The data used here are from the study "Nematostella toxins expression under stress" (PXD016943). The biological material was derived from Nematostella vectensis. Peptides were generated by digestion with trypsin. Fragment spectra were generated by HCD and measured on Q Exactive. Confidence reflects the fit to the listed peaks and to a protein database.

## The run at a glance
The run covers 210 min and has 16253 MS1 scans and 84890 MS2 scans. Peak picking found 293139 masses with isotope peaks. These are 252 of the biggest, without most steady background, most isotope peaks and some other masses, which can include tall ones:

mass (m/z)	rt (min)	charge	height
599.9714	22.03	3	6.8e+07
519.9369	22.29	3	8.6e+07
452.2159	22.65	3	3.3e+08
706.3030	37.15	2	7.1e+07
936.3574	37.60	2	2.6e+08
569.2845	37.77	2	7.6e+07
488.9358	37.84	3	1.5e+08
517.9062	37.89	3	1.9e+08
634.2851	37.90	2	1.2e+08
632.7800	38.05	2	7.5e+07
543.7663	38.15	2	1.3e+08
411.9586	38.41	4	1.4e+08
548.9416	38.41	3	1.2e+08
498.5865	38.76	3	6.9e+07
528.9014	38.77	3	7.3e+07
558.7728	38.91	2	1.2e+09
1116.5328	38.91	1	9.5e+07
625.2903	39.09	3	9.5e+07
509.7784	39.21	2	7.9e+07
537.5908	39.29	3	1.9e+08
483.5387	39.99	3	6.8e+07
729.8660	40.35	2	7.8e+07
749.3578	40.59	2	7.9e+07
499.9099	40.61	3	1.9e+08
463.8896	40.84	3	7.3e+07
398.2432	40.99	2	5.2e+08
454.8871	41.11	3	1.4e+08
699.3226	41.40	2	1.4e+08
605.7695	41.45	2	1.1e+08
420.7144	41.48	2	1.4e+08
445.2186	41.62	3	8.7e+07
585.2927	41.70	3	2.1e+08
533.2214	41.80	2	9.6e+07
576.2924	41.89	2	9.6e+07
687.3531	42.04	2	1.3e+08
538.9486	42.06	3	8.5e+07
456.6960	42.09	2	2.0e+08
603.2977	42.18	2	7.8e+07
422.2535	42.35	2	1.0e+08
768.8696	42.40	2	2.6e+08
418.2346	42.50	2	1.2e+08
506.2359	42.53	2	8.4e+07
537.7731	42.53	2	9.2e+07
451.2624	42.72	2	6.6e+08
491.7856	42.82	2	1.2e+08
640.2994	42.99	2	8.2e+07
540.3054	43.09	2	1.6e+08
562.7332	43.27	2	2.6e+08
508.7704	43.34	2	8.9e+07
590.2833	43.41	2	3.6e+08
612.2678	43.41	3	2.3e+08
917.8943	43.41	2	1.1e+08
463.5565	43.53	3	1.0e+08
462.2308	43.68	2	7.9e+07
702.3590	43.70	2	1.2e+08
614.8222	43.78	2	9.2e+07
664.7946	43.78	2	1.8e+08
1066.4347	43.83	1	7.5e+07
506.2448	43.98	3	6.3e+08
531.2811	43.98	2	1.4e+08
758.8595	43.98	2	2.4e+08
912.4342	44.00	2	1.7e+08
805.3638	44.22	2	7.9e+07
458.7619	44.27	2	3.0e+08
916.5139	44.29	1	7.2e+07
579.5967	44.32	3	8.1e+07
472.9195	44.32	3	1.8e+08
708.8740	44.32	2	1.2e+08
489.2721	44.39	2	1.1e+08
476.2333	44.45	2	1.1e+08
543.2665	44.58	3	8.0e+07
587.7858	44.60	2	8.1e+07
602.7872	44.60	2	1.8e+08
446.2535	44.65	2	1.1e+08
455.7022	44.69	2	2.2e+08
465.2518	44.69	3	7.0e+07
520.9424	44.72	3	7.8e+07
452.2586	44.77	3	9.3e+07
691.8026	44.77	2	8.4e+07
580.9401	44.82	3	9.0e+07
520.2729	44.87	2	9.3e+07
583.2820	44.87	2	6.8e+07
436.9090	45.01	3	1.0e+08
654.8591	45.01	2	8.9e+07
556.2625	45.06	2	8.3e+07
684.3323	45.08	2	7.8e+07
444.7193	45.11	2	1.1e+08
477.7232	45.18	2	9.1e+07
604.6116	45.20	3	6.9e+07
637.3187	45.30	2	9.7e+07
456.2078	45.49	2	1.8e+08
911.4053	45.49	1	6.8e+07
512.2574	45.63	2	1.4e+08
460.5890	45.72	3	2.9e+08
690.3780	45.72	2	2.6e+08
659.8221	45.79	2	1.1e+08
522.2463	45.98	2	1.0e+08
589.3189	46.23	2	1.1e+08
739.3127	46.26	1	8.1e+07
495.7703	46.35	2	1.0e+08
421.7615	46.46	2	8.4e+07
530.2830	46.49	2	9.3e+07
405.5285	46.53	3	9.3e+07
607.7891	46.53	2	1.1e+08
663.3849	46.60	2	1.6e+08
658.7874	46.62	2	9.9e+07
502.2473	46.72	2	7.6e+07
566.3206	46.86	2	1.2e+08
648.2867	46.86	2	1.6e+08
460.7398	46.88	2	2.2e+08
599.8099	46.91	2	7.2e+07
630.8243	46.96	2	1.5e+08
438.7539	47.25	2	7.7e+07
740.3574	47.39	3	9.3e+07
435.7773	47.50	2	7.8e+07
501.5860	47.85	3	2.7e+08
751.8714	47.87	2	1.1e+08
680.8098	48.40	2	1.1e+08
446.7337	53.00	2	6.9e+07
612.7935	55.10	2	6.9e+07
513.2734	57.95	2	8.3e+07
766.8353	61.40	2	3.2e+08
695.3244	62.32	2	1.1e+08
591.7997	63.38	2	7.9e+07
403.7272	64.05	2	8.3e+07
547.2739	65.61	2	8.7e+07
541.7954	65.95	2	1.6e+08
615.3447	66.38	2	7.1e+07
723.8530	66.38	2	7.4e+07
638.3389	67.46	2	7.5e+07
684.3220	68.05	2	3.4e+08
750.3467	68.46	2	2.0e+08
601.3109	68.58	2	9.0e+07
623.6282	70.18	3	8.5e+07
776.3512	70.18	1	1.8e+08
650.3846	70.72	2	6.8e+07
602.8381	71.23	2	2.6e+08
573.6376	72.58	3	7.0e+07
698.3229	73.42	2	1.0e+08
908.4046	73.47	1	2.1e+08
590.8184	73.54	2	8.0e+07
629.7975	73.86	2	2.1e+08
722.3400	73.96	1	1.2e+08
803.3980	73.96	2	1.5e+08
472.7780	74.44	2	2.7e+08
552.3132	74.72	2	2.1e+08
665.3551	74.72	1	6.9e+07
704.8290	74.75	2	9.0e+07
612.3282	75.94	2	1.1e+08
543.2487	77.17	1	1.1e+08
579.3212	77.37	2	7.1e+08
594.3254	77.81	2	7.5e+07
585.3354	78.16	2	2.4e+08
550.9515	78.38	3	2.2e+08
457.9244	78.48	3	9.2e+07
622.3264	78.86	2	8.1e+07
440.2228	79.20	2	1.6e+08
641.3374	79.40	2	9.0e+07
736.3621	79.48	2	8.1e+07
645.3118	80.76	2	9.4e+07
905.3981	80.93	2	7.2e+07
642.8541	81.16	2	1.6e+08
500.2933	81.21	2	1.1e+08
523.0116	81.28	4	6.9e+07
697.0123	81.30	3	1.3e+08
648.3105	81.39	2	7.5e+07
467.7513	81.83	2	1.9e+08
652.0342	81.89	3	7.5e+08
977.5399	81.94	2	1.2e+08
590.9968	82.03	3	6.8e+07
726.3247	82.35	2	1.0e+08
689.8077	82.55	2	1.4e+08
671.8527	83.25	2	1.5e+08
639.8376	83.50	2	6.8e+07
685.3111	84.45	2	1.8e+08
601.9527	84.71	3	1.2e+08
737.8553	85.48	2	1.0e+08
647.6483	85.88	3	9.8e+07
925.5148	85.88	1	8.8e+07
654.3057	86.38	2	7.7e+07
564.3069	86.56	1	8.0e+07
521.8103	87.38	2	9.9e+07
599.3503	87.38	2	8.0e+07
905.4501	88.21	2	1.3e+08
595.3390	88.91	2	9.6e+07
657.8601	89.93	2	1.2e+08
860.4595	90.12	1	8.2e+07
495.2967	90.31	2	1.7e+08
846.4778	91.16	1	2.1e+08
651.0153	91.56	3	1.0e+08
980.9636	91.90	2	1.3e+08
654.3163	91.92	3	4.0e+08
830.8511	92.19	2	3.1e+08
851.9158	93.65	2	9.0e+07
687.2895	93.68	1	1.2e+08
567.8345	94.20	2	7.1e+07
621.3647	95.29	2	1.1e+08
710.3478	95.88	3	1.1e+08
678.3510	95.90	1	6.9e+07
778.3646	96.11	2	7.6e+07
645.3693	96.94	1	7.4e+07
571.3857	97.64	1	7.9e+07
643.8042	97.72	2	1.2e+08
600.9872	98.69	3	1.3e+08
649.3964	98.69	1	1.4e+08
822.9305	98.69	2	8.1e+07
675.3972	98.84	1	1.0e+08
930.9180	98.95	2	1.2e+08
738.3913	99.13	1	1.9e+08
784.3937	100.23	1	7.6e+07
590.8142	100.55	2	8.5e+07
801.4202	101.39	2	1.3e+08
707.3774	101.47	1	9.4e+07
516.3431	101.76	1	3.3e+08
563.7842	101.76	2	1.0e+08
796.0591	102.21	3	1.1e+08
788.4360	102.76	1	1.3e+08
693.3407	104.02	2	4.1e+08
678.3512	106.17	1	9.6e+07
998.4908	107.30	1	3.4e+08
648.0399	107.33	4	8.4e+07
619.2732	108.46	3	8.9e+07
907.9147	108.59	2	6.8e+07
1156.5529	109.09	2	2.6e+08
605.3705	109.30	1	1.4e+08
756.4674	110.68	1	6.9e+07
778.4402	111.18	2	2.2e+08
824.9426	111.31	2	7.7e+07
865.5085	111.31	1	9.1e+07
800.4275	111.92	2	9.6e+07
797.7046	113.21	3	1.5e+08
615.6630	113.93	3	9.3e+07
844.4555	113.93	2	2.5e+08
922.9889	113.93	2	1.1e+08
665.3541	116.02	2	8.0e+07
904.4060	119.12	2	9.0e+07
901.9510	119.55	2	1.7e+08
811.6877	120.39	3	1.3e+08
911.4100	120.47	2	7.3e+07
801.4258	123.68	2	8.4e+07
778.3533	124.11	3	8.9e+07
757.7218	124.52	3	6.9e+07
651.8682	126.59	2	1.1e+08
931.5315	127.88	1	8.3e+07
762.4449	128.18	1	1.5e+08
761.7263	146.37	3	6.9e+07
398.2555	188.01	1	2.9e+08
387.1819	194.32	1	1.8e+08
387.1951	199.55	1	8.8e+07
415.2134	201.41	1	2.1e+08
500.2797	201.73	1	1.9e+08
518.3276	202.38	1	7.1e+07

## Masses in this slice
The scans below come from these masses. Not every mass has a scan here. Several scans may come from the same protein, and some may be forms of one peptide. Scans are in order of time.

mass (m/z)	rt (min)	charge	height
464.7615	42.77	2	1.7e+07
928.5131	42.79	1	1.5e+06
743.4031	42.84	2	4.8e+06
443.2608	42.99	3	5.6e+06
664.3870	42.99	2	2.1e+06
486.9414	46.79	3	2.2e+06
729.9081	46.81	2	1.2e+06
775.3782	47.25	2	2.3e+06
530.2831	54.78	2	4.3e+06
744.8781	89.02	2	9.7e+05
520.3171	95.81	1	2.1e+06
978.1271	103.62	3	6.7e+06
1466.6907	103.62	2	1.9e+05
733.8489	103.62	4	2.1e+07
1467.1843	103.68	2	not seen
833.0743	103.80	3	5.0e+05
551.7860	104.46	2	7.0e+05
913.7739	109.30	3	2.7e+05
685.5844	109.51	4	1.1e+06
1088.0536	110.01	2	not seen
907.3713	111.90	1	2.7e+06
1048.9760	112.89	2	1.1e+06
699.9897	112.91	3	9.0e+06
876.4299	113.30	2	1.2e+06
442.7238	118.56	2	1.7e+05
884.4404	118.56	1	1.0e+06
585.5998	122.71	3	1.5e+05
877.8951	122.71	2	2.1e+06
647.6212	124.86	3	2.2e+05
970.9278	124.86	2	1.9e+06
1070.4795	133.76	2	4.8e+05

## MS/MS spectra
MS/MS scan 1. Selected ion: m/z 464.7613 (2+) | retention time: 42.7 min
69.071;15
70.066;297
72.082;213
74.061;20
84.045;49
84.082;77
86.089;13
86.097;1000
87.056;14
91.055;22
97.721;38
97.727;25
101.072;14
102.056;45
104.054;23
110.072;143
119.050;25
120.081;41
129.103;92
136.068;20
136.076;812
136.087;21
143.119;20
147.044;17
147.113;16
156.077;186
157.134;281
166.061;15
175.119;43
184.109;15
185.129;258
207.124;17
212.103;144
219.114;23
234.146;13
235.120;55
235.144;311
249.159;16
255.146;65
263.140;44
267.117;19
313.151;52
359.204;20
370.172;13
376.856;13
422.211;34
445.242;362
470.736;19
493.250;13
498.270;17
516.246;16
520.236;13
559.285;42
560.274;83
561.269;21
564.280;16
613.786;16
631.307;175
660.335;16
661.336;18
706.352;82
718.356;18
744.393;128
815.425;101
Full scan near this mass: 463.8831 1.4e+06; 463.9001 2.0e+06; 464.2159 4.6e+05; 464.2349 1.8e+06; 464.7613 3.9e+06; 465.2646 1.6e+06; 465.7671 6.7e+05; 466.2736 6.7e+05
Ranked matches:
* LAIADPNSK | 0.99
Source protein: EF-hand domain-containing protein (NEMVEDRAFT_v1g247005, A7SRU9)
Assigned peaks: 147.11 = y1+ +K, 234.15 = y2+ +S, 445.24 = y4+ +PN, 560.27 = y5+ +D, 631.31 = y6+ +A, 744.39 = y7+ +I, 815.43 = y8+ +A, 185.13 = b2+ +LA, 129.10 = y1-H2O+, 157.13 = a2+, 184.11 = PN-CO internal, 212.10 = PN internal, 70.07 = imm. P, 84.08 = imm. K-NH3, 86.10 = imm. L/I, 87.06 = imm. N

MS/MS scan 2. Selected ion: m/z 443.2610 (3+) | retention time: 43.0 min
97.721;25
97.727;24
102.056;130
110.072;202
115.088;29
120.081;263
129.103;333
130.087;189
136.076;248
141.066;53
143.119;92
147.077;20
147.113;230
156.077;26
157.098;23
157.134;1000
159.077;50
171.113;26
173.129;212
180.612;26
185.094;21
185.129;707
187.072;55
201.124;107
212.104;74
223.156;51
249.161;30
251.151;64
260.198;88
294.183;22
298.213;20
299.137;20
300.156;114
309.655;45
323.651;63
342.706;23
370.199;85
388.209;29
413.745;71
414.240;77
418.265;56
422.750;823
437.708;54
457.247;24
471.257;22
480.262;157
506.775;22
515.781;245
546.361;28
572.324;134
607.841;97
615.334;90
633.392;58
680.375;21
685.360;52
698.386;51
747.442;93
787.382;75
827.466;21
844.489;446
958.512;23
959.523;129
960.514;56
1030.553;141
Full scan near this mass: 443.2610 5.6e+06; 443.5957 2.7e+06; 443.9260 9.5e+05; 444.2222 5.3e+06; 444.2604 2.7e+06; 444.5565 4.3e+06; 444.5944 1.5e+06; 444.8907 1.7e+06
Relative to scan 1, this peptide measures about 399.25 Da heavier. The peaks in common include that scan's b2+ and y1+. Shifted by that mass: scan 1's y2+ to 633.39 (y6+ here), y4+ to 844.49 (y8+ here), y5+ to 959.52 (y9+ here), y6+ to 1030.55 (y10+ here).
Ranked matches:
* LAIADPNSKGTIK | 0.99
Source protein: EF-hand domain-containing protein (NEMVEDRAFT_v1g247005, A7SRU9)
Assigned peaks: 147.11 = y1+ +K, 260.20 = y2+ +I, 418.27 = y4+ +GT, 546.36 = y5+ +K, 633.39 = y6+ +S, 747.44 = y7+ +N, 844.49 = y8+ +P, 422.75 = y8++, 959.52 = y9+ +D, 480.26 = y9++, 1030.55 = y10+ +A, 515.78 = y10++, 572.32 = y11++ +I, 607.84 = y12++ +A, 185.13 = b2+ +LA, 298.21 = b3+ +I, 129.10 = y1-H2O+, 130.09 = y1-NH3+, 201.12 = y4-NH3++, 827.47 = y8-NH3+, 413.75 = y8-H2O++, 414.24 = y8-NH3++, 471.26 = y9-H2O++, 506.78 = y10-H2O++, 157.13 = a2+, 141.07 = GT-H2O internal, 159.08 = GT internal, 187.07 = AD internal, 212.10 = PN internal, 299.14 = PNS internal, 300.16 = IAD internal

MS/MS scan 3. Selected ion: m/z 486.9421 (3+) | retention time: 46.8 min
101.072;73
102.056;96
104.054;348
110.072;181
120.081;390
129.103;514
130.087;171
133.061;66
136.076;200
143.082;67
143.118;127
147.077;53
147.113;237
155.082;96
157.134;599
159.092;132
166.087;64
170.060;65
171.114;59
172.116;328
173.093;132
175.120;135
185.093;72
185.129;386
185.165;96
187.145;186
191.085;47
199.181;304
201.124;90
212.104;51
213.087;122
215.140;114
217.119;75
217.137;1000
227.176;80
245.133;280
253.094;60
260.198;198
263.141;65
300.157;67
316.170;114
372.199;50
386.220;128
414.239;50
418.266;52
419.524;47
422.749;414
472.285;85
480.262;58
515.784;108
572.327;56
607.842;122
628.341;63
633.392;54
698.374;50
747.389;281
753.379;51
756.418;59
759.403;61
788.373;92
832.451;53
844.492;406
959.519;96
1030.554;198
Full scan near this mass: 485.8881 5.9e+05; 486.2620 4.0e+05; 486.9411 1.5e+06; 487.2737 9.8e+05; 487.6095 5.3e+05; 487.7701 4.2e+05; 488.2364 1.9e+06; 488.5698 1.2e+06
Against scan 2, this peptide measures about 131.04 Da heavier. The peaks in common include scan 2's y8+, y8++, y9+, y9++, y10+, y10++, y11++ and y12++. Shifted by that mass: that scan's b2+ to 316.17 (b3+ here).
Ranked matches:
* MLAIADPNSKGTIK | 0.99
Source protein: EF-hand domain-containing protein (NEMVEDRAFT_v1g247005, A7SRU9)
Assigned peaks: 147.11 = y1+ +K, 260.20 = y2+ +I, 418.27 = y4+ +GT, 633.39 = y6+ +SK, 844.49 = y8+ +PN, 422.75 = y8++, 959.52 = y9+ +D, 480.26 = y9++, 1030.55 = y10+ +A, 515.78 = y10++, 572.33 = y11++ +I, 607.84 = y12++ +A, 245.13 = b2+ +ML, 316.17 = b3+ +A, 129.10 = y1-H2O+, 130.09 = y1-NH3+, 201.12 = y4-NH3++, 414.24 = y8-NH3++, 217.14 = a2+, 300.16 = IAD internal, 104.05 = imm. M

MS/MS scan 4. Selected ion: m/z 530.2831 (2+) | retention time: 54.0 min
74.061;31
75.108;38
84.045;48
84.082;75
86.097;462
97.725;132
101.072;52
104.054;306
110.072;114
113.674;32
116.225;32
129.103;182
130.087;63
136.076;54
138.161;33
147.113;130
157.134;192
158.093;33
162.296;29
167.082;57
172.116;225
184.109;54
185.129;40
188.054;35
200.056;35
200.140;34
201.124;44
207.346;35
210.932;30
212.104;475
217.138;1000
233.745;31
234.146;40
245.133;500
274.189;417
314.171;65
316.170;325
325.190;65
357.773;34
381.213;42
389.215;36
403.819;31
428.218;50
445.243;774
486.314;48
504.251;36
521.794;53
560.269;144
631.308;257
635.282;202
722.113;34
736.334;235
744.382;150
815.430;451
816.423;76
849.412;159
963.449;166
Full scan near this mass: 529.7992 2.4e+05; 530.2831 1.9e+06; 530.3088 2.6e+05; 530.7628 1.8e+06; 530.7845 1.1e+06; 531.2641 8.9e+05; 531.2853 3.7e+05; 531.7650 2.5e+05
Relative to scan 1, the neutral mass is about 131.04 Da heavier. The peaks in common include scan 1's y1+, y2+, y4+, y5+, y6+ and y8+. Shifted by that mass: that scan's b2+ to 316.17 (b3+ here).
Ranked matches:
* MLAIADPNSK | 0.99
Source protein: EF-hand domain-containing protein (NEMVEDRAFT_v1g247005, A7SRU9)
Assigned peaks: 147.11 = y1+ +K, 234.15 = y2+ +S, 445.24 = y4+ +PN, 560.27 = y5+ +D, 631.31 = y6+ +A, 815.43 = y8+ +AI, 245.13 = b2+ +ML, 316.17 = b3+ +A, 129.10 = y1-H2O+, 130.09 = y1-NH3+, 428.22 = y4-NH3+, 217.14 = a2+, 157.13 = LA-CO internal, 185.13 = LA internal, 84.08 = imm. K-NH3, 86.10 = imm. L/I, 104.05 = imm. M
Probably co-isolated: PNLTMDDVR (2+, m/z 530.76): 212.10 = b2+, 274.19 = y2+, 325.19 = b3+, 389.22 = y3+, 635.28 = y5+, 736.33 = y6+, 849.41 = y7+

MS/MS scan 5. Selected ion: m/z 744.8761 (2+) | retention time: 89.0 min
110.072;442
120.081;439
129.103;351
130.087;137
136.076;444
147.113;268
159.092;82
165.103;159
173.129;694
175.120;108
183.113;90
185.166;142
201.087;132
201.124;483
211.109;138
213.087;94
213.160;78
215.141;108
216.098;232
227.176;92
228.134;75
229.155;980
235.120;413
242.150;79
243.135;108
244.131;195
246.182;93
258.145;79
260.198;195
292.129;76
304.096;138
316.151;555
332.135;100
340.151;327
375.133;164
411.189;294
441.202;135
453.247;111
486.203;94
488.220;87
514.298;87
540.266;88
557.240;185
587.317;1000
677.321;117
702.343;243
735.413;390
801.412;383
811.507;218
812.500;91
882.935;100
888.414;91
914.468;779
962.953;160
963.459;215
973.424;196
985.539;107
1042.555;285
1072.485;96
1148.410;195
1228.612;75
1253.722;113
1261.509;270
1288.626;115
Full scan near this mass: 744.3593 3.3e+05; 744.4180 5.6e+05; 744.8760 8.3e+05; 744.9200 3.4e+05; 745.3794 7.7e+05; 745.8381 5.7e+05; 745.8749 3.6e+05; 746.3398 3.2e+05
Ranked matches:
* SIDMGAIVDPSQQK | 0.99
Source protein: Aldehyde dehydrogenase domain-containing protein (NEMVEDRAFT_v1g235302, A7SDD6)
Assigned peaks: 147.11 = y1+ +K, 587.32 = y5+, 702.34 = y6+ +D, 801.41 = y7+ +V, 985.54 = y9+ +AI, 1042.56 = y10+ +G, 1288.63 = y12+ +DM, 201.12 = b2+ +SI, 316.15 = b3+ +D, 129.10 = y1-H2O+, 130.09 = y1-NH3+, 258.15 = y2-NH3+, 183.11 = b2-H2O+, 486.20 = b5-H2O+, 557.24 = b6-H2O+, 173.13 = a2+, 242.15 = GAI internal, 304.10 = DMG internal, 375.13 = DMGA internal

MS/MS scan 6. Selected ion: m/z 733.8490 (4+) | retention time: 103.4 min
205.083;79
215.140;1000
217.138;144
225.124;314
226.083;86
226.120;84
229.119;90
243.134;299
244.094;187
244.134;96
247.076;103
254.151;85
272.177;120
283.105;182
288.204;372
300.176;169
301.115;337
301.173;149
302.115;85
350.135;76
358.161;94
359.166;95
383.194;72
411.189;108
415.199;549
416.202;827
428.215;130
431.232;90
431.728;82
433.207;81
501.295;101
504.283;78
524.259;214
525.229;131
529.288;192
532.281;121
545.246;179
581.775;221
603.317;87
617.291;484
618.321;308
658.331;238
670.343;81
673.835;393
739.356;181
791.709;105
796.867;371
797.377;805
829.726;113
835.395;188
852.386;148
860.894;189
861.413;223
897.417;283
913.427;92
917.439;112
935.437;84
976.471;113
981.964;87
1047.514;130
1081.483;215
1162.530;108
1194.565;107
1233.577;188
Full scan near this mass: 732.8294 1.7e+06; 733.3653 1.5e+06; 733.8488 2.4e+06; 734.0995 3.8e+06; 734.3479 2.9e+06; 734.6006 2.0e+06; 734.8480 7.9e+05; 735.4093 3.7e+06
Ranked matches:
* ELGENPSDKEIQDMIADADKDGSGEIR | 0.99
Source protein: EF-hand domain-containing protein (NEMVEDRAFT_v1g247005, A7SRU9)
Assigned peaks: 288.20 = y2+ +IR, 618.32 = y6+, 431.23 = y8++ +KD, 976.47 = y9+ +D, 1047.51 = y10+ +A, 524.26 = y10++, 1162.53 = y11+ +D, 581.78 = y11++, 1233.58 = y12+ +A, 617.29 = y12++, 673.84 = y13++ +I, 739.36 = y14++ +M, 796.87 = y15++ +D, 860.89 = y16++ +Q, 917.44 = y17++ +I, 981.96 = y18++ +E, 797.38 = y22+++, 835.40 = y23+++ +N, 897.42 = y25+++ +GE, 243.13 = b2+ +EL, 852.39 = y16-NH3++, 225.12 = b2-H2O+, 411.19 = b4-H2O+, 525.23 = b5-H2O+, 1081.48 = b10-H2O+, 1194.57 = b11-H2O+, 215.14 = a2+, 226.08 = EN-H2O internal, 244.09 = EN internal, 247.08 = DM internal, 283.11 = GEN-H2O internal, 301.12 = GEN internal, 428.22 = PSDK internal, 670.34 = PSDKEI internal

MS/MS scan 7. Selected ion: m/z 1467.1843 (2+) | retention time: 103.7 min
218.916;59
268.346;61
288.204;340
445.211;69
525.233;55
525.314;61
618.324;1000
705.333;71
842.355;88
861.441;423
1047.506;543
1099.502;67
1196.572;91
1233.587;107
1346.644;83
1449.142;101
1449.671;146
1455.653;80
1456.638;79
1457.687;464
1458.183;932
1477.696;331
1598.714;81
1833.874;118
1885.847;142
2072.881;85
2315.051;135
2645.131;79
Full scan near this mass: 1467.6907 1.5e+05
Ranked matches:
* ELGENPSDKEIQDMIADADKDGSGEIR picked at isotope +1 | 0.90
Source protein: EF-hand domain-containing protein (NEMVEDRAFT_v1g247005, A7SRU9)
Assigned peaks: 288.20 = y2+ +IR, 618.32 = y6+, 861.44 = y8+ +KD, 1047.51 = y10+ +AD, 1233.59 = y12+ +AD, 1346.64 = y13+ +I, 1477.70 = y14+ +M, 1833.87 = y17+ +IQD, 842.36 = b8+, 1099.50 = b10+ +KE, 1455.65 = b13+ +IQD, 1885.85 = b17+, 2315.05 = b21+, 2645.13 = b25+, 525.23 = b5-H2O+, 1457.69 = precursor-H2O++, 1458.18 = precursor-NH3++

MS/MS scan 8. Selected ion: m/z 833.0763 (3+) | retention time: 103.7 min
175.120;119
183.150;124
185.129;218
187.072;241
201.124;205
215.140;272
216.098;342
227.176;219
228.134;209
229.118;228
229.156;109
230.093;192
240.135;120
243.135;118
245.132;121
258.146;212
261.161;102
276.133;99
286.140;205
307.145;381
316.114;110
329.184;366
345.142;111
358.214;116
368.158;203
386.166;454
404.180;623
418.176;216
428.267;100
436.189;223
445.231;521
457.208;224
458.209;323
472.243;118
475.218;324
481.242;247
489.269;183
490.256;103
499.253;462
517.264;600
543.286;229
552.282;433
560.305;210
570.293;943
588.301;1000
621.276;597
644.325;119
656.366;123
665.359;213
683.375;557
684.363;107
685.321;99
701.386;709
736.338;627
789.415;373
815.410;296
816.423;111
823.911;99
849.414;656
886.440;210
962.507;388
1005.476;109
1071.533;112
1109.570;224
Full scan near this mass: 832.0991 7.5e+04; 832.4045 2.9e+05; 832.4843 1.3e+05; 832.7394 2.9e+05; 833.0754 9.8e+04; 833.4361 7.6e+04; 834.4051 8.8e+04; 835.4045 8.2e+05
Ranked matches:
* KWLDSQQGQGEEFLINSVEC[Carbamidomethyl]K picked at isotope +2 | 0.99
Source protein: Aldehyde dehydrogenase domain-containing protein (NEMVEDRAFT_v1g235302, A7SDD6)
Assigned peaks: 307.15 = y2+ +C[Carbamidomethyl]K, 436.19 = y3+ +E, 736.34 = y6+ +NSV, 849.41 = y7+ +I, 962.51 = y8+ +L, 1109.57 = y9+ +F, 428.27 = b3+ +KWL, 543.29 = b4+ +D, 886.44 = b7+ +SQQ, 472.24 = b8++ +G, 1071.53 = b9+ +Q, 418.18 = y3-H2O+

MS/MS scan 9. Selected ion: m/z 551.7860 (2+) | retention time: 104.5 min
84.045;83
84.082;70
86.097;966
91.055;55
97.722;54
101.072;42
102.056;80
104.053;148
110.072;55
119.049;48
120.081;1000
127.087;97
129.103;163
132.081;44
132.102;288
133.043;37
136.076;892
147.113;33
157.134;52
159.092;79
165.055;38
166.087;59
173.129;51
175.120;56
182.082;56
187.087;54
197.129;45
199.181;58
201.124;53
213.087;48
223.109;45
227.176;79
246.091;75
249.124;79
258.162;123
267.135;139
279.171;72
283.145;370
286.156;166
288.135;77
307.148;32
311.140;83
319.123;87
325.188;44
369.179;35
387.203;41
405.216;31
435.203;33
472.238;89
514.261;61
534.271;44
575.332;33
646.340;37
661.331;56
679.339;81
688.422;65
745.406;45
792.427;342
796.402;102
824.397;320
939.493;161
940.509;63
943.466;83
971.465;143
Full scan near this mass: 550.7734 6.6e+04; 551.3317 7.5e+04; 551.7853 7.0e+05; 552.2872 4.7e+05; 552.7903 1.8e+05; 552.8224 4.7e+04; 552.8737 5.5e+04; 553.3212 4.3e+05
Ranked matches:
* YFIRDEFL | 0.99
Source protein: Guanine nucleotide-binding protein G(s) subunit alpha (NEMVEDRAFT_v1g158666, A7RHA6)
Assigned peaks: 132.10 = y1+ +L, 279.17 = y2+ +F, 679.34 = y5+ +RDE, 792.43 = y6+ +I, 939.49 = y7+ +F, 311.14 = b2+ +YF, 824.40 = b6+, 971.47 = b7+ +F, 661.33 = y5-H2O+, 283.15 = a2+, 796.40 = a6+, 943.47 = a7+, 514.26 = IRDE internal, 84.05 = imm. E-H2O, 86.10 = imm. L/I, 102.06 = imm. E, 120.08 = imm. F, 136.08 = imm. Y

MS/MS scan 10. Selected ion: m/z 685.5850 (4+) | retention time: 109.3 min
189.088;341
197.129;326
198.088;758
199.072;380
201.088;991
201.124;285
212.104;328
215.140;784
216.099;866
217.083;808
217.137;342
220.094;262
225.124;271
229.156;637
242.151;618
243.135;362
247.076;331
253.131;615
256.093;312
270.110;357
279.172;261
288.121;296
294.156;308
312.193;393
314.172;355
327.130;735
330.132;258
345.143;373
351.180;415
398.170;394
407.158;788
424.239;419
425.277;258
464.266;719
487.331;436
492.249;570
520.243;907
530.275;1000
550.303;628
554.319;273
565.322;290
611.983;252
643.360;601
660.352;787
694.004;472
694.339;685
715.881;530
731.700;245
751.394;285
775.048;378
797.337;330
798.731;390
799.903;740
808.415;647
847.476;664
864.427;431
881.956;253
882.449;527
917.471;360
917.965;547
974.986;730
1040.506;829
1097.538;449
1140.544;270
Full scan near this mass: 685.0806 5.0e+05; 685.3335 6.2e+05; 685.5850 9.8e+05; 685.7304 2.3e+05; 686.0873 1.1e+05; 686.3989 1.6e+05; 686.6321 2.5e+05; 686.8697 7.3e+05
Ranked matches:
* AGSEAEIMDAFNAWDKEGRGDIQVK picked at isotope +2 | 0.99
Source protein: EF-hand domain-containing protein (NEMVEDRAFT_v1g247005, A7SRU9)
Assigned peaks: 487.33 = y4+, 565.32 = y10++, 715.88 = y12++ +WD, 751.39 = y13++ +A, 808.42 = y14++ +N, 881.96 = y15++ +F, 917.47 = y16++ +A, 611.98 = y16+++, 974.99 = y17++ +D, 1040.51 = y18++ +M, 694.00 = y18+++, 731.70 = y19+++ +I, 216.10 = b3+ +AGS, 345.14 = b4+ +E, 229.16 = y2-NH3+, 799.90 = y14-NH3++, 198.09 = b3-H2O+, 327.13 = b4-H2O+, 398.17 = b5-H2O+, 270.11 = SEA-H2O internal, 288.12 = SEA internal, 314.17 = AEI internal, 330.13 = EAE internal, 694.34 = y18+++ M+1, 917.97 = y16++ M+1

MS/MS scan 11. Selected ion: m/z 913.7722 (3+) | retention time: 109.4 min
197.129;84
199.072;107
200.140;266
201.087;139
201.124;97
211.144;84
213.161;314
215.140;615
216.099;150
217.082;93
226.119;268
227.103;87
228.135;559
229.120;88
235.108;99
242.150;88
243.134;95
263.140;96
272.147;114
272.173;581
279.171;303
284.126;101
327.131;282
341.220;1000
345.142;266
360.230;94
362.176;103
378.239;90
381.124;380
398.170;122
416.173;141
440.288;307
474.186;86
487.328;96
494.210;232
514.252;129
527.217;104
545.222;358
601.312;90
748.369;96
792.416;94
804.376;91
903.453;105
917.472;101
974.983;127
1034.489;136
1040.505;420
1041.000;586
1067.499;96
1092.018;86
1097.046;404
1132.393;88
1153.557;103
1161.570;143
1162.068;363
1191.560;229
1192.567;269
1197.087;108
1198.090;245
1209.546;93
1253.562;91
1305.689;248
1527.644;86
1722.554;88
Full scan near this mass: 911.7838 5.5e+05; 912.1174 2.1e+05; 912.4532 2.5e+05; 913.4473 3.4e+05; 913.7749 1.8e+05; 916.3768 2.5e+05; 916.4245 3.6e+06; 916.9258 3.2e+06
Ranked matches:
* AGSEAEIMDAFNAWDKEGRGDIQVK picked at isotope +2 | 0.90
Source protein: EF-hand domain-containing protein (NEMVEDRAFT_v1g247005, A7SRU9)
Assigned peaks: 487.33 = y4+, 917.47 = y16++, 974.98 = y17++ +D, 1040.51 = y18++ +M, 1097.05 = y19++ +I, 1161.57 = y20++ +E, 1197.09 = y21++ +A, 216.10 = b3+ +AGS, 345.14 = b4+ +E, 545.22 = b6+ +AE, 327.13 = b4-H2O+, 398.17 = b5-H2O+, 527.22 = b6-H2O+, 341.22 = IQV internal, 1041.00 = y18++ M+1, 1162.07 = y20++ M+1

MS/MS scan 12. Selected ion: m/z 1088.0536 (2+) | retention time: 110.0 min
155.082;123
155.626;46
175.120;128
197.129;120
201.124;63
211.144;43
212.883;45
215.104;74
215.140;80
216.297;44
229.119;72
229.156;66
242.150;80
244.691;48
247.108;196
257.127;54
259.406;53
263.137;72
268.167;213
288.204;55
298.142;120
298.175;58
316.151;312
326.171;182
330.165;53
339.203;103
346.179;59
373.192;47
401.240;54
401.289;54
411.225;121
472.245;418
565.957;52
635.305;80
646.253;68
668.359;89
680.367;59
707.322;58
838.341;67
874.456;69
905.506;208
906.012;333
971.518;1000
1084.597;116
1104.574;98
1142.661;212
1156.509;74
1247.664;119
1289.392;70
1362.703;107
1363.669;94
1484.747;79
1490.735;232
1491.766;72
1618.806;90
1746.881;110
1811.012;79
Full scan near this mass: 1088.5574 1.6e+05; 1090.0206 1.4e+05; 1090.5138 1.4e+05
Ranked matches:
* VDTIQQQDYLPTEQDLLR | 0.99
Source protein: Guanine nucleotide-binding protein G(s) subunit alpha (NEMVEDRAFT_v1g158666, A7RHA6)
Assigned peaks: 175.12 = y1+ +R, 288.20 = y2+ +L, 401.29 = y3+ +L, 874.46 = y7+, 971.52 = y8+ +P, 1084.60 = y9+ +L, 1247.66 = y10+ +Y, 1362.70 = y11+ +D, 1490.74 = y12+ +Q, 1618.81 = y13+ +Q, 1746.88 = y14+ +Q, 215.10 = b2+ +VD, 316.15 = b3+ +T, 298.14 = b3-H2O+, 411.23 = b4-H2O+, 330.17 = DTI internal

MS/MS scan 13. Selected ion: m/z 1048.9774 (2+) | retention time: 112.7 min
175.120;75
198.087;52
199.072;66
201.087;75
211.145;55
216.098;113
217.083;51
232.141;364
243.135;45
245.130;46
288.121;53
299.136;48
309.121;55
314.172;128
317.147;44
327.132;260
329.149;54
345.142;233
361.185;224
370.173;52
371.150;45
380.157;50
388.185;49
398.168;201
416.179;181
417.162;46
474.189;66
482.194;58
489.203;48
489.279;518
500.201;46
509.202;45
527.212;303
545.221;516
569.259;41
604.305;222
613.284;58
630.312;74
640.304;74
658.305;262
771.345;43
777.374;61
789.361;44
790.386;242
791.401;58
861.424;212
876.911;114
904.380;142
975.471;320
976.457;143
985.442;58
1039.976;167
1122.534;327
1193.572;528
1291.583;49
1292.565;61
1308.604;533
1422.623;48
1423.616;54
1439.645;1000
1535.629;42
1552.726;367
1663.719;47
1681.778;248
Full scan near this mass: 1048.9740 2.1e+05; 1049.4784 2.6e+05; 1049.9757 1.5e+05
Ranked matches:
* AGSEAEIMDAFNAWDKEGR | 0.99
Source protein: EF-hand domain-containing protein (NEMVEDRAFT_v1g247005, A7SRU9)
Assigned peaks: 175.12 = y1+ +R, 232.14 = y2+ +G, 361.19 = y3+ +E, 489.28 = y4+ +K, 604.31 = y5+ +D, 790.39 = y6+ +W, 861.42 = y7+ +A, 975.47 = y8+ +N, 1122.53 = y9+ +F, 1193.57 = y10+ +A, 1308.60 = y11+ +D, 1439.65 = y12+ +M, 1552.73 = y13+ +I, 1681.78 = y14+ +E, 876.91 = y15++ +A, 216.10 = b3+ +AGS, 345.14 = b4+ +E, 416.18 = b5+ +A, 545.22 = b6+ +E, 658.31 = b7+ +I, 904.38 = b9+ +MD, 1291.58 = y11-NH3+, 1422.62 = y12-NH3+, 198.09 = b3-H2O+, 327.13 = b4-H2O+, 398.17 = b5-H2O+, 527.21 = b6-H2O+, 771.35 = b8-H2O+, 317.15 = a4+, 388.19 = a5+, 630.31 = a7+, 1039.98 = precursor-H2O++, 199.07 = SE-H2O internal, 201.09 = EA internal, 217.08 = SE internal, 243.14 = EI internal, 288.12 = SEA internal, 314.17 = AEI internal, 417.16 = SEAE internal, 489.20 = EIMD internal, 1423.62 = y12-NH3+ M+1

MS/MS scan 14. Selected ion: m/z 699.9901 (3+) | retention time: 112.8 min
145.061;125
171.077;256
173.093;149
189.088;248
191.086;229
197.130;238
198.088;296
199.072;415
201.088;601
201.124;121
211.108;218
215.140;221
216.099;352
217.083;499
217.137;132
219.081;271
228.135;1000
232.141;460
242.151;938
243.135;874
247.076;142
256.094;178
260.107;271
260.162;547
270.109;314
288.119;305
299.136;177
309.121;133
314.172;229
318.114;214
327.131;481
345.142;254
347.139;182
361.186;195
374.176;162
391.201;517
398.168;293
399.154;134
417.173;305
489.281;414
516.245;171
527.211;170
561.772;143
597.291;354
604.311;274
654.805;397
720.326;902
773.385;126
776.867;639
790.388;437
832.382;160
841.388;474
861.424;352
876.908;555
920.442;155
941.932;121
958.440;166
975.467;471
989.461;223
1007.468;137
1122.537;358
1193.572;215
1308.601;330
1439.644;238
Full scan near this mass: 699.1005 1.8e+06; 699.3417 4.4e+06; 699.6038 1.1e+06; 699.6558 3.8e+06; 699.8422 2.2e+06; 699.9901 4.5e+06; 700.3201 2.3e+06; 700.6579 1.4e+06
Ranked matches:
* AGSEAEIMDAFNAWDKEGR picked at isotope +1 | 0.99
Source protein: EF-hand domain-containing protein (NEMVEDRAFT_v1g247005, A7SRU9)
Assigned peaks: 232.14 = y2+ +GR, 361.19 = y3+ +E, 489.28 = y4+ +K, 604.31 = y5+ +D, 790.39 = y6+ +W, 861.42 = y7+ +A, 975.47 = y8+ +N, 1122.54 = y9+ +F, 561.77 = y9++, 1193.57 = y10+ +A, 597.29 = y10++, 1308.60 = y11+ +D, 654.81 = y11++, 1439.64 = y12+ +M, 720.33 = y12++, 776.87 = y13++ +I, 841.39 = y14++ +E, 876.91 = y15++ +A, 216.10 = b3+ +AGS, 345.14 = b4+ +E, 958.44 = y8-NH3+, 832.38 = y14-H2O++, 198.09 = b3-H2O+, 327.13 = b4-H2O+, 398.17 = b5-H2O+, 527.21 = b6-H2O+, 145.06 = GS internal, 173.09 = EA-CO internal, 189.09 = SE-CO internal, 199.07 = SE-H2O internal, 201.09 = EA internal, 215.14 = EI-CO internal, 217.08 = SE internal, 219.08 = MD-CO internal, 243.14 = EI internal, 247.08 = MD internal, 270.11 = SEA-H2O internal, 288.12 = SEA internal, 314.17 = AEI internal, 318.11 = MDA internal, 374.18 = EIM internal

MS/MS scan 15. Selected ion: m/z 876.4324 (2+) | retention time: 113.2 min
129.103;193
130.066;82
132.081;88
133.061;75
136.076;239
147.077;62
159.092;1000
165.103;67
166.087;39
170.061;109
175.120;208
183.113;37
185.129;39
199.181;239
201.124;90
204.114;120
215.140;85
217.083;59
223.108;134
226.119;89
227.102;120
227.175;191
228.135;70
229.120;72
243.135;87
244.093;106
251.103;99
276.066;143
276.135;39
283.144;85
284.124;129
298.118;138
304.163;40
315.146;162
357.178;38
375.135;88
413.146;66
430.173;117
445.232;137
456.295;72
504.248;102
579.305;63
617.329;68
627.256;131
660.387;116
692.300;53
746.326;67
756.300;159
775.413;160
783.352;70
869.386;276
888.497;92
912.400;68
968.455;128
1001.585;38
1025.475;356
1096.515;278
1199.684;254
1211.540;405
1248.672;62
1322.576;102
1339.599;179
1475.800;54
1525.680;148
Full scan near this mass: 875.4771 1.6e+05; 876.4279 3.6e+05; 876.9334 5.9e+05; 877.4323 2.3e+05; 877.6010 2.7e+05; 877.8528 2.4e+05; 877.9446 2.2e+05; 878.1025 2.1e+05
Ranked matches:
* ILWQDAGVLEC[Carbamidomethyl]YER | 0.99
Source protein: Guanine nucleotide-binding protein G(s) subunit alpha (NEMVEDRAFT_v1g158666, A7RHA6)
Assigned peaks: 175.12 = y1+ +R, 304.16 = y2+ +E, 627.26 = y4+ +C[Carbamidomethyl]Y, 756.30 = y5+ +E, 869.39 = y6+ +L, 968.46 = y7+ +V, 1025.48 = y8+ +G, 1096.52 = y9+ +A, 1211.54 = y10+ +D, 1339.60 = y11+ +Q, 1525.68 = y12+ +W, 227.18 = b2+ +IL, 1322.58 = y11-NH3+, 199.18 = a2+, 215.14 = LE-CO internal, 228.14 = AGV internal, 243.14 = LE internal, 244.09 = QD internal, 315.15 = WQ internal, 430.17 = WQD internal, 136.08 = imm. Y, 159.09 = imm. W

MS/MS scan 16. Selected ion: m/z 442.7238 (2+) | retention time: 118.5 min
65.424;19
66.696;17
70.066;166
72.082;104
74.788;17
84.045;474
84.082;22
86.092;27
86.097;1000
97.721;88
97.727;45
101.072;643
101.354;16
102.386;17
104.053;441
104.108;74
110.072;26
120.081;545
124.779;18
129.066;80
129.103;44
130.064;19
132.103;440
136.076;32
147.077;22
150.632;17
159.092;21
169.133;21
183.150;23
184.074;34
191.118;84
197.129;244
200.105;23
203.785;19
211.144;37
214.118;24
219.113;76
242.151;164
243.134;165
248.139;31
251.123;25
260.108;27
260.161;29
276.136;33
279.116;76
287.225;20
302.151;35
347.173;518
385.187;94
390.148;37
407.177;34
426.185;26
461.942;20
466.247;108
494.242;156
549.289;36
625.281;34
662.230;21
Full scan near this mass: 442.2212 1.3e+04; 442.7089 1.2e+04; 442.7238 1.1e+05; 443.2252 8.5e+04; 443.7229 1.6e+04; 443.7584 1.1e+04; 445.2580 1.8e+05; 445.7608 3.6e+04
Ranked matches:
* FAQFMQL | 0.90
Source protein: EF-hand domain-containing protein (NEMVEDRAFT_v1g247005, A7SRU9)
Assigned peaks: 132.10 = y1+ +L, 260.16 = y2+ +Q, 219.11 = b2+ +FA, 347.17 = b3+ +Q, 494.24 = b4+ +F, 625.28 = b5+ +M, 242.15 = y2-H2O+, 243.13 = y2-NH3+, 191.12 = a2+, 466.25 = a4+, 200.11 = AQ internal, 248.14 = QF-CO internal, 251.12 = FM-CO internal, 260.11 = MQ internal, 276.14 = QF internal, 279.12 = FM internal, 407.18 = QFM internal, 84.05 = imm. Q-NH3, 86.10 = imm. L/I, 101.07 = imm. Q, 104.05 = imm. M, 120.08 = imm. F

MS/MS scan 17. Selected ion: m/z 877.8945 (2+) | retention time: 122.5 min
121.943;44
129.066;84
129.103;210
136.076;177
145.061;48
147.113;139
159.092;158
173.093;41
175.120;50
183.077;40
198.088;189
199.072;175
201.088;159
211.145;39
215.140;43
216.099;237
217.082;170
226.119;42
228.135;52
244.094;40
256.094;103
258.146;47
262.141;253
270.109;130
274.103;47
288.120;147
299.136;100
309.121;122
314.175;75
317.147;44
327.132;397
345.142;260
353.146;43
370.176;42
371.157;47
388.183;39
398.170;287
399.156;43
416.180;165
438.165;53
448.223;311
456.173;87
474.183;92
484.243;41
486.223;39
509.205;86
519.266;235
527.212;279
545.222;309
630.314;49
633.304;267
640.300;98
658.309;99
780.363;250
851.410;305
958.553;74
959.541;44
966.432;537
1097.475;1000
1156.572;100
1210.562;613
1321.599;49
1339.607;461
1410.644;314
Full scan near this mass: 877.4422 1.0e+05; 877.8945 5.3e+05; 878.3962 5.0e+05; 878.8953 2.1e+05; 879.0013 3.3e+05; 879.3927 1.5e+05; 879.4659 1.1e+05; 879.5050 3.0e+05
Compared with scan 13, this peptide measures about 342.17 Da lighter. The peaks in common include scan 13's b3+, b4+, b5+, b6+ and b7+. Moved by the same mass: scan 13's y4+ to 147.11 (y1+ here), y5+ to 262.14 (y2+ here), y6+ to 448.22 (y3+ here), y7+ to 519.27 (y4+ here), y8+ to 633.30 (y5+ here).
Ranked matches:
* AGSEAEIMDAFNAWDK | 0.99
Source protein: EF-hand domain-containing protein (NEMVEDRAFT_v1g247005, A7SRU9)
Assigned peaks: 147.11 = y1+ +K, 262.14 = y2+ +D, 448.22 = y3+ +W, 519.27 = y4+ +A, 633.30 = y5+ +N, 780.36 = y6+ +F, 851.41 = y7+ +A, 966.43 = y8+ +D, 1097.48 = y9+ +M, 1210.56 = y10+ +I, 1339.61 = y11+ +E, 1410.64 = y12+ +A, 129.07 = b2+ +AG, 216.10 = b3+ +S, 345.14 = b4+ +E, 416.18 = b5+ +A, 545.22 = b6+ +E, 658.31 = b7+ +I, 129.10 = y1-H2O+, 1321.60 = y11-H2O+, 198.09 = b3-H2O+, 327.13 = b4-H2O+, 398.17 = b5-H2O+, 527.21 = b6-H2O+, 640.30 = b7-H2O+, 317.15 = a4+, 388.18 = a5+, 630.31 = a7+, 145.06 = GS internal, 173.09 = EA-CO internal, 183.08 = EA-H2O internal, 199.07 = SE-H2O internal, 201.09 = EA internal, 217.08 = SE internal, 256.09 = GSE-H2O internal, 270.11 = SEA-H2O internal, 274.10 = GSE internal, 288.12 = SEA internal, 314.18 = AEI internal, 159.09 = imm. W

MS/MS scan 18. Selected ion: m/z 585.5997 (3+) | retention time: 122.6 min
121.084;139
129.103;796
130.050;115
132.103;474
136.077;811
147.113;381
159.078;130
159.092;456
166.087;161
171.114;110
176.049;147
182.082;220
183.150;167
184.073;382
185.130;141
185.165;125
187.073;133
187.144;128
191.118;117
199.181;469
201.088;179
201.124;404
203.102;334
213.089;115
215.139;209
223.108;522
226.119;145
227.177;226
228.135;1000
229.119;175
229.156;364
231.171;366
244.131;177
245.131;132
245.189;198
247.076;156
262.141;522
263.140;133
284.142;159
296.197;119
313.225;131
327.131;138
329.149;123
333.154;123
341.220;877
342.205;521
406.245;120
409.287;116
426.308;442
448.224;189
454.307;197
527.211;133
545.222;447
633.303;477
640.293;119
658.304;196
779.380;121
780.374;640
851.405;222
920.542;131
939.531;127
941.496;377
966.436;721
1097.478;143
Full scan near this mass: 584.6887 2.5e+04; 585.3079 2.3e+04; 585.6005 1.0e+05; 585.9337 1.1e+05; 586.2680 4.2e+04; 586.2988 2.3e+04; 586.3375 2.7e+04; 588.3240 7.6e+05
Same neutral mass as scan 17, in a different charge state and at about the same time. The peaks in common include scan 17's y1+, y2+, y3+, y5+, y6+, y7+, y8+ and y9+.
Ranked matches:
* AGSEAEIMDAFNAWDK | 0.99
Source protein: EF-hand domain-containing protein (NEMVEDRAFT_v1g247005, A7SRU9)
Assigned peaks: 147.11 = y1+ +K, 262.14 = y2+ +D, 448.22 = y3+ +W, 633.30 = y5+ +NA, 780.37 = y6+ +F, 851.41 = y7+ +A, 966.44 = y8+ +D, 1097.48 = y9+ +M, 545.22 = b6+, 658.30 = b7+ +I, 129.10 = y1-H2O+, 244.13 = y2-H2O+, 327.13 = b4-H2O+, 527.21 = b6-H2O+, 640.29 = b7-H2O+, 333.15 = AFN internal, 159.09 = imm. W

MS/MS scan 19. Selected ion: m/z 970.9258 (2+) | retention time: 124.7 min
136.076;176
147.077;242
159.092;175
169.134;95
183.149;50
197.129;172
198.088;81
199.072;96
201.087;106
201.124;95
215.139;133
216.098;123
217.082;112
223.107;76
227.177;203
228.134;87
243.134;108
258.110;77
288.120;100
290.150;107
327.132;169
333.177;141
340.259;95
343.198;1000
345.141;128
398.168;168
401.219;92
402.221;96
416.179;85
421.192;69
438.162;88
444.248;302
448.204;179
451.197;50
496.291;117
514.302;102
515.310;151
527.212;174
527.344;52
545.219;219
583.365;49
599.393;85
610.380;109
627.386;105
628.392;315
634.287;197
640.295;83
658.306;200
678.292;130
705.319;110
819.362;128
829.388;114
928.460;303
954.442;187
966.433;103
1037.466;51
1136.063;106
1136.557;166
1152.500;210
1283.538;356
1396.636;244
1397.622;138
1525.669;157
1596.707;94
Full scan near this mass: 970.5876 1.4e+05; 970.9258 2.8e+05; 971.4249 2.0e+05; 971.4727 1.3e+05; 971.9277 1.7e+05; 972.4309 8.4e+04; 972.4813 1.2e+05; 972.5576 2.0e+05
Relative to scan 13, the neutral mass is about 156.10 Da lighter. The peaks in common include that scan's b3+, b4+, b5+, b6+ and b7+. Shifted by that mass: that scan's y4+ to 333.18 (y3+ here), y5+ to 448.20 (y4+ here), y6+ to 634.29 (y5+ here), y7+ to 705.32 (y6+ here), y8+ to 819.36 (y7+ here).
Ranked matches:
* AGSEAEIMDAFNAWDKEG | 0.99
Source protein: EF-hand domain-containing protein (NEMVEDRAFT_v1g247005, A7SRU9)
Assigned peaks: 333.18 = y3+ +KEG, 448.20 = y4+ +D, 634.29 = y5+ +W, 705.32 = y6+ +A, 819.36 = y7+ +N, 966.43 = y8+ +F, 1037.47 = y9+ +A, 1152.50 = y10+ +D, 1283.54 = y11+ +M, 1396.64 = y12+ +I, 1525.67 = y13+ +E, 1596.71 = y14+ +A, 216.10 = b3+ +AGS, 345.14 = b4+ +E, 416.18 = b5+ +A, 545.22 = b6+ +E, 658.31 = b7+ +I, 198.09 = b3-H2O+, 327.13 = b4-H2O+, 398.17 = b5-H2O+, 527.21 = b6-H2O+, 640.30 = b7-H2O+, 288.12 = SEA internal, 159.09 = imm. W

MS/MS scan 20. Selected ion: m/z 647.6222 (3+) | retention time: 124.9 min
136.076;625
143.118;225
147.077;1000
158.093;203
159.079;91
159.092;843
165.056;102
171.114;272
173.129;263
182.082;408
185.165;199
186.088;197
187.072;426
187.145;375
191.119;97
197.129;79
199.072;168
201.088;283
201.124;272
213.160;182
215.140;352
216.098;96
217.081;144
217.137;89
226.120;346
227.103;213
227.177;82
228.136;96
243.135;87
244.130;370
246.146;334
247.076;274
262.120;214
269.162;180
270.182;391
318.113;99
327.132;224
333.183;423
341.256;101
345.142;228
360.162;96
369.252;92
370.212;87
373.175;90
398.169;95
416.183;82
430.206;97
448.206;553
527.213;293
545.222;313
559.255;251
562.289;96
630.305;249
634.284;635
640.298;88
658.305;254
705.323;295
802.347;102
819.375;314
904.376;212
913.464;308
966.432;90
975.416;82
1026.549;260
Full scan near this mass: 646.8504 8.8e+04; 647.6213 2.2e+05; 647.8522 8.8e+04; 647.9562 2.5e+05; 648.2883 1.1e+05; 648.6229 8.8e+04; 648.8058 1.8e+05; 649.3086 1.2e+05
Same neutral mass as scan 19, in a different charge state and at about the same time. Recurring here: scan 19's b6+, b7+, y3+, y4+, y5+, y6+, y7+ and y8+.
Ranked matches:
* AGSEAEIMDAFNAWDKEG | 0.99
Source protein: EF-hand domain-containing protein (NEMVEDRAFT_v1g247005, A7SRU9)
Assigned peaks: 333.18 = y3+ +KEG, 448.21 = y4+ +D, 634.28 = y5+ +W, 705.32 = y6+ +A, 819.38 = y7+ +N, 966.43 = y8+ +F, 216.10 = b3+ +AGS, 345.14 = b4+ +E, 416.18 = b5+ +A, 545.22 = b6+ +E, 658.31 = b7+ +I, 904.38 = b9+ +MD, 975.42 = b10+ +A, 187.07 = y2-H2O+, 802.35 = y7-NH3+, 327.13 = b4-H2O+, 398.17 = b5-H2O+, 527.21 = b6-H2O+, 640.30 = b7-H2O+, 318.11 = MDA internal, 360.16 = IMD internal, 373.18 = DKE internal, 559.26 = WDKE internal, 159.09 = imm. W

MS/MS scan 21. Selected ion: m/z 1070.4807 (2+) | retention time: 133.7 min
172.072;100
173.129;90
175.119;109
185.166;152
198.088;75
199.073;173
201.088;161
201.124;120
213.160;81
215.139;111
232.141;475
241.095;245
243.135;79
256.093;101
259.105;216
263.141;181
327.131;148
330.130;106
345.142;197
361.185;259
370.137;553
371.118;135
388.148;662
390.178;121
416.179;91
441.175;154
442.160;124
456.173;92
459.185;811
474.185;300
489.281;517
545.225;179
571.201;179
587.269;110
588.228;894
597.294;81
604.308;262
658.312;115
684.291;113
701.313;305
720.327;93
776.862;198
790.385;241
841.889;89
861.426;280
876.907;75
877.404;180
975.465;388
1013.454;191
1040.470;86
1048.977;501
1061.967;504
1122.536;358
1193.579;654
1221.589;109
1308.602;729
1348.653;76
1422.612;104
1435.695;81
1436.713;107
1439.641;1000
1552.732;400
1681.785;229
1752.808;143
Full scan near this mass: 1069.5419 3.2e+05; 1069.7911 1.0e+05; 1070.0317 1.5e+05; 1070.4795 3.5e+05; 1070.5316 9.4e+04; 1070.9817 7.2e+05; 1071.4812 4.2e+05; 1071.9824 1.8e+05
Relative to scan 13, this peptide measures about 43.01 Da heavier. Shared peaks include scan 13's y8+, y9+, y10+, y11+, y12+, y13+, y14+ and y15++. Moved by the same mass: scan 13's b3+ to 259.11, b4+ to 388.15, b5+ to 459.19, b6+ to 588.23, b7+ to 701.31.
Ranked matches:
* [Carbamyl]-AGSEAEIMDAFNAWDKEGR | 0.85
Source protein: EF-hand domain-containing protein (NEMVEDRAFT_v1g247005, A7SRU9)
Assigned peaks: 175.12 = y1+ +R, 232.14 = y2+ +G, 361.19 = y3+ +E, 489.28 = y4+ +K, 604.31 = y5+ +D, 790.39 = y6+ +W, 861.43 = y7+ +A, 975.47 = y8+ +N, 1122.54 = y9+ +F, 1193.58 = y10+ +A, 597.29 = y10++, 1308.60 = y11+ +D, 1439.64 = y12+ +M, 720.33 = y12++, 1552.73 = y13+ +I, 776.86 = y13++, 1681.79 = y14+ +E, 1752.81 = y15+ +A, 876.91 = y15++, 1013.45 = y18++ +GSE, 172.07 = b2+ +[Carbamyl]-AG, 259.11 = b3+ +S, 388.15 = b4+ +E, 459.19 = b5+ +A, 588.23 = b6+ +E, 701.31 = b7+ +I, 1422.61 = y12-NH3+, 241.10 = b3-H2O+, 370.14 = b4-H2O+, 441.18 = b5-H2O+, 1061.97 = precursor-NH3++, 201.09 = EA internal, 215.14 = EI-CO internal, 243.14 = EI internal, 330.13 = EAE internal, 345.14 = GSEA internal

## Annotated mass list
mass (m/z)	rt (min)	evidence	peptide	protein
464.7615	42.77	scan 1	LAIADPNSK	EF-hand domain-containing protein (A7SRU9)
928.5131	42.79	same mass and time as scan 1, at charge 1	LAIADPNSK	EF-hand domain-containing protein (A7SRU9)
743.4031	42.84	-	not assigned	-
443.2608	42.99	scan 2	LAIADPNSKGTIK	EF-hand domain-containing protein (A7SRU9)
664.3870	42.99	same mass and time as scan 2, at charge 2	LAIADPNSKGTIK	EF-hand domain-containing protein (A7SRU9)
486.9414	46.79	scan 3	MLAIADPNSKGTIK	EF-hand domain-containing protein (A7SRU9)
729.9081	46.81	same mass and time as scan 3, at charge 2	MLAIADPNSKGTIK	EF-hand domain-containing protein (A7SRU9)
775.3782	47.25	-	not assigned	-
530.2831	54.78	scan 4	MLAIADPNSK	EF-hand domain-containing protein (A7SRU9)
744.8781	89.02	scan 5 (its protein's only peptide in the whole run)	SIDMGAIVDPSQQK	Aldehyde dehydrogenase domain-containing protein (A7SDD6) (rests on one peptide)
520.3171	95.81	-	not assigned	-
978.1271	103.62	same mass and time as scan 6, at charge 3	ELGENPSDKEIQDMIADADKDGSGEIR	EF-hand domain-containing protein (A7SRU9)
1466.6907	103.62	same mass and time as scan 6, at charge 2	ELGENPSDKEIQDMIADADKDGSGEIR	EF-hand domain-containing protein (A7SRU9)
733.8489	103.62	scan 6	ELGENPSDKEIQDMIADADKDGSGEIR	EF-hand domain-containing protein (A7SRU9)
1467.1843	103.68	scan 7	ELGENPSDKEIQDMIADADKDGSGEIR picked at isotope +1	EF-hand domain-containing protein (A7SRU9)
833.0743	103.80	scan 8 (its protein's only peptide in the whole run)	KWLDSQQGQGEEFLINSVEC[Carbamidomethyl]K picked at isotope +2	Aldehyde dehydrogenase domain-containing protein (A7SDD6) (rests on one peptide)
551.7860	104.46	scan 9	YFIRDEFL	Guanine nucleotide-binding protein G(s) subunit alpha (A7RHA6)
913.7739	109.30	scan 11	AGSEAEIMDAFNAWDKEGRGDIQVK picked at isotope +2	EF-hand domain-containing protein (A7SRU9)
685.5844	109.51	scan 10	AGSEAEIMDAFNAWDKEGRGDIQVK picked at isotope +2	EF-hand domain-containing protein (A7SRU9)
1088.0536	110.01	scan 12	VDTIQQQDYLPTEQDLLR	Guanine nucleotide-binding protein G(s) subunit alpha (A7RHA6)
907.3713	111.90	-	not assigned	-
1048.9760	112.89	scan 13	AGSEAEIMDAFNAWDKEGR	EF-hand domain-containing protein (A7SRU9)
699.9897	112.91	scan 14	AGSEAEIMDAFNAWDKEGR picked at isotope +1	EF-hand domain-containing protein (A7SRU9)
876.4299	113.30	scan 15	ILWQDAGVLEC[Carbamidomethyl]YER	Guanine nucleotide-binding protein G(s) subunit alpha (A7RHA6)
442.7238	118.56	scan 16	FAQFMQL	EF-hand domain-containing protein (A7SRU9)
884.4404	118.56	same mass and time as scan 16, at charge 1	FAQFMQL	EF-hand domain-containing protein (A7SRU9)
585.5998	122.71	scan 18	AGSEAEIMDAFNAWDK	EF-hand domain-containing protein (A7SRU9)
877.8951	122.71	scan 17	AGSEAEIMDAFNAWDK	EF-hand domain-containing protein (A7SRU9)
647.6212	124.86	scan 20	AGSEAEIMDAFNAWDKEG	EF-hand domain-containing protein (A7SRU9)
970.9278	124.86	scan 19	AGSEAEIMDAFNAWDKEG	EF-hand domain-containing protein (A7SRU9)
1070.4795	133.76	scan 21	[Carbamyl]-AGSEAEIMDAFNAWDKEGR	EF-hand domain-containing protein (A7SRU9)

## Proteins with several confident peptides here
- Scans 1, 2, 3, 4, 6, 7, 10, 11, 13, 14, 16, 17, 18, 19, 20 and 21: 10 peptides of EF-hand domain-containing protein (NEMVEDRAFT_v1g247005, A7SRU9). These scans cover residues 35-68, 75-99 and 120-133 of its 142 residues.
- Scans 5 and 8: 2 peptides of Aldehyde dehydrogenase domain-containing protein (NEMVEDRAFT_v1g235302, A7SDD6). These scans cover residues 364-377 and 815-835 of its 847 residues.
- Scans 9, 12 and 15: 3 peptides of Guanine nucleotide-binding protein G(s) subunit alpha (NEMVEDRAFT_v1g158666, A7RHA6). These scans cover residues 138-151, 168-185 and 325-332 of its 380 residues.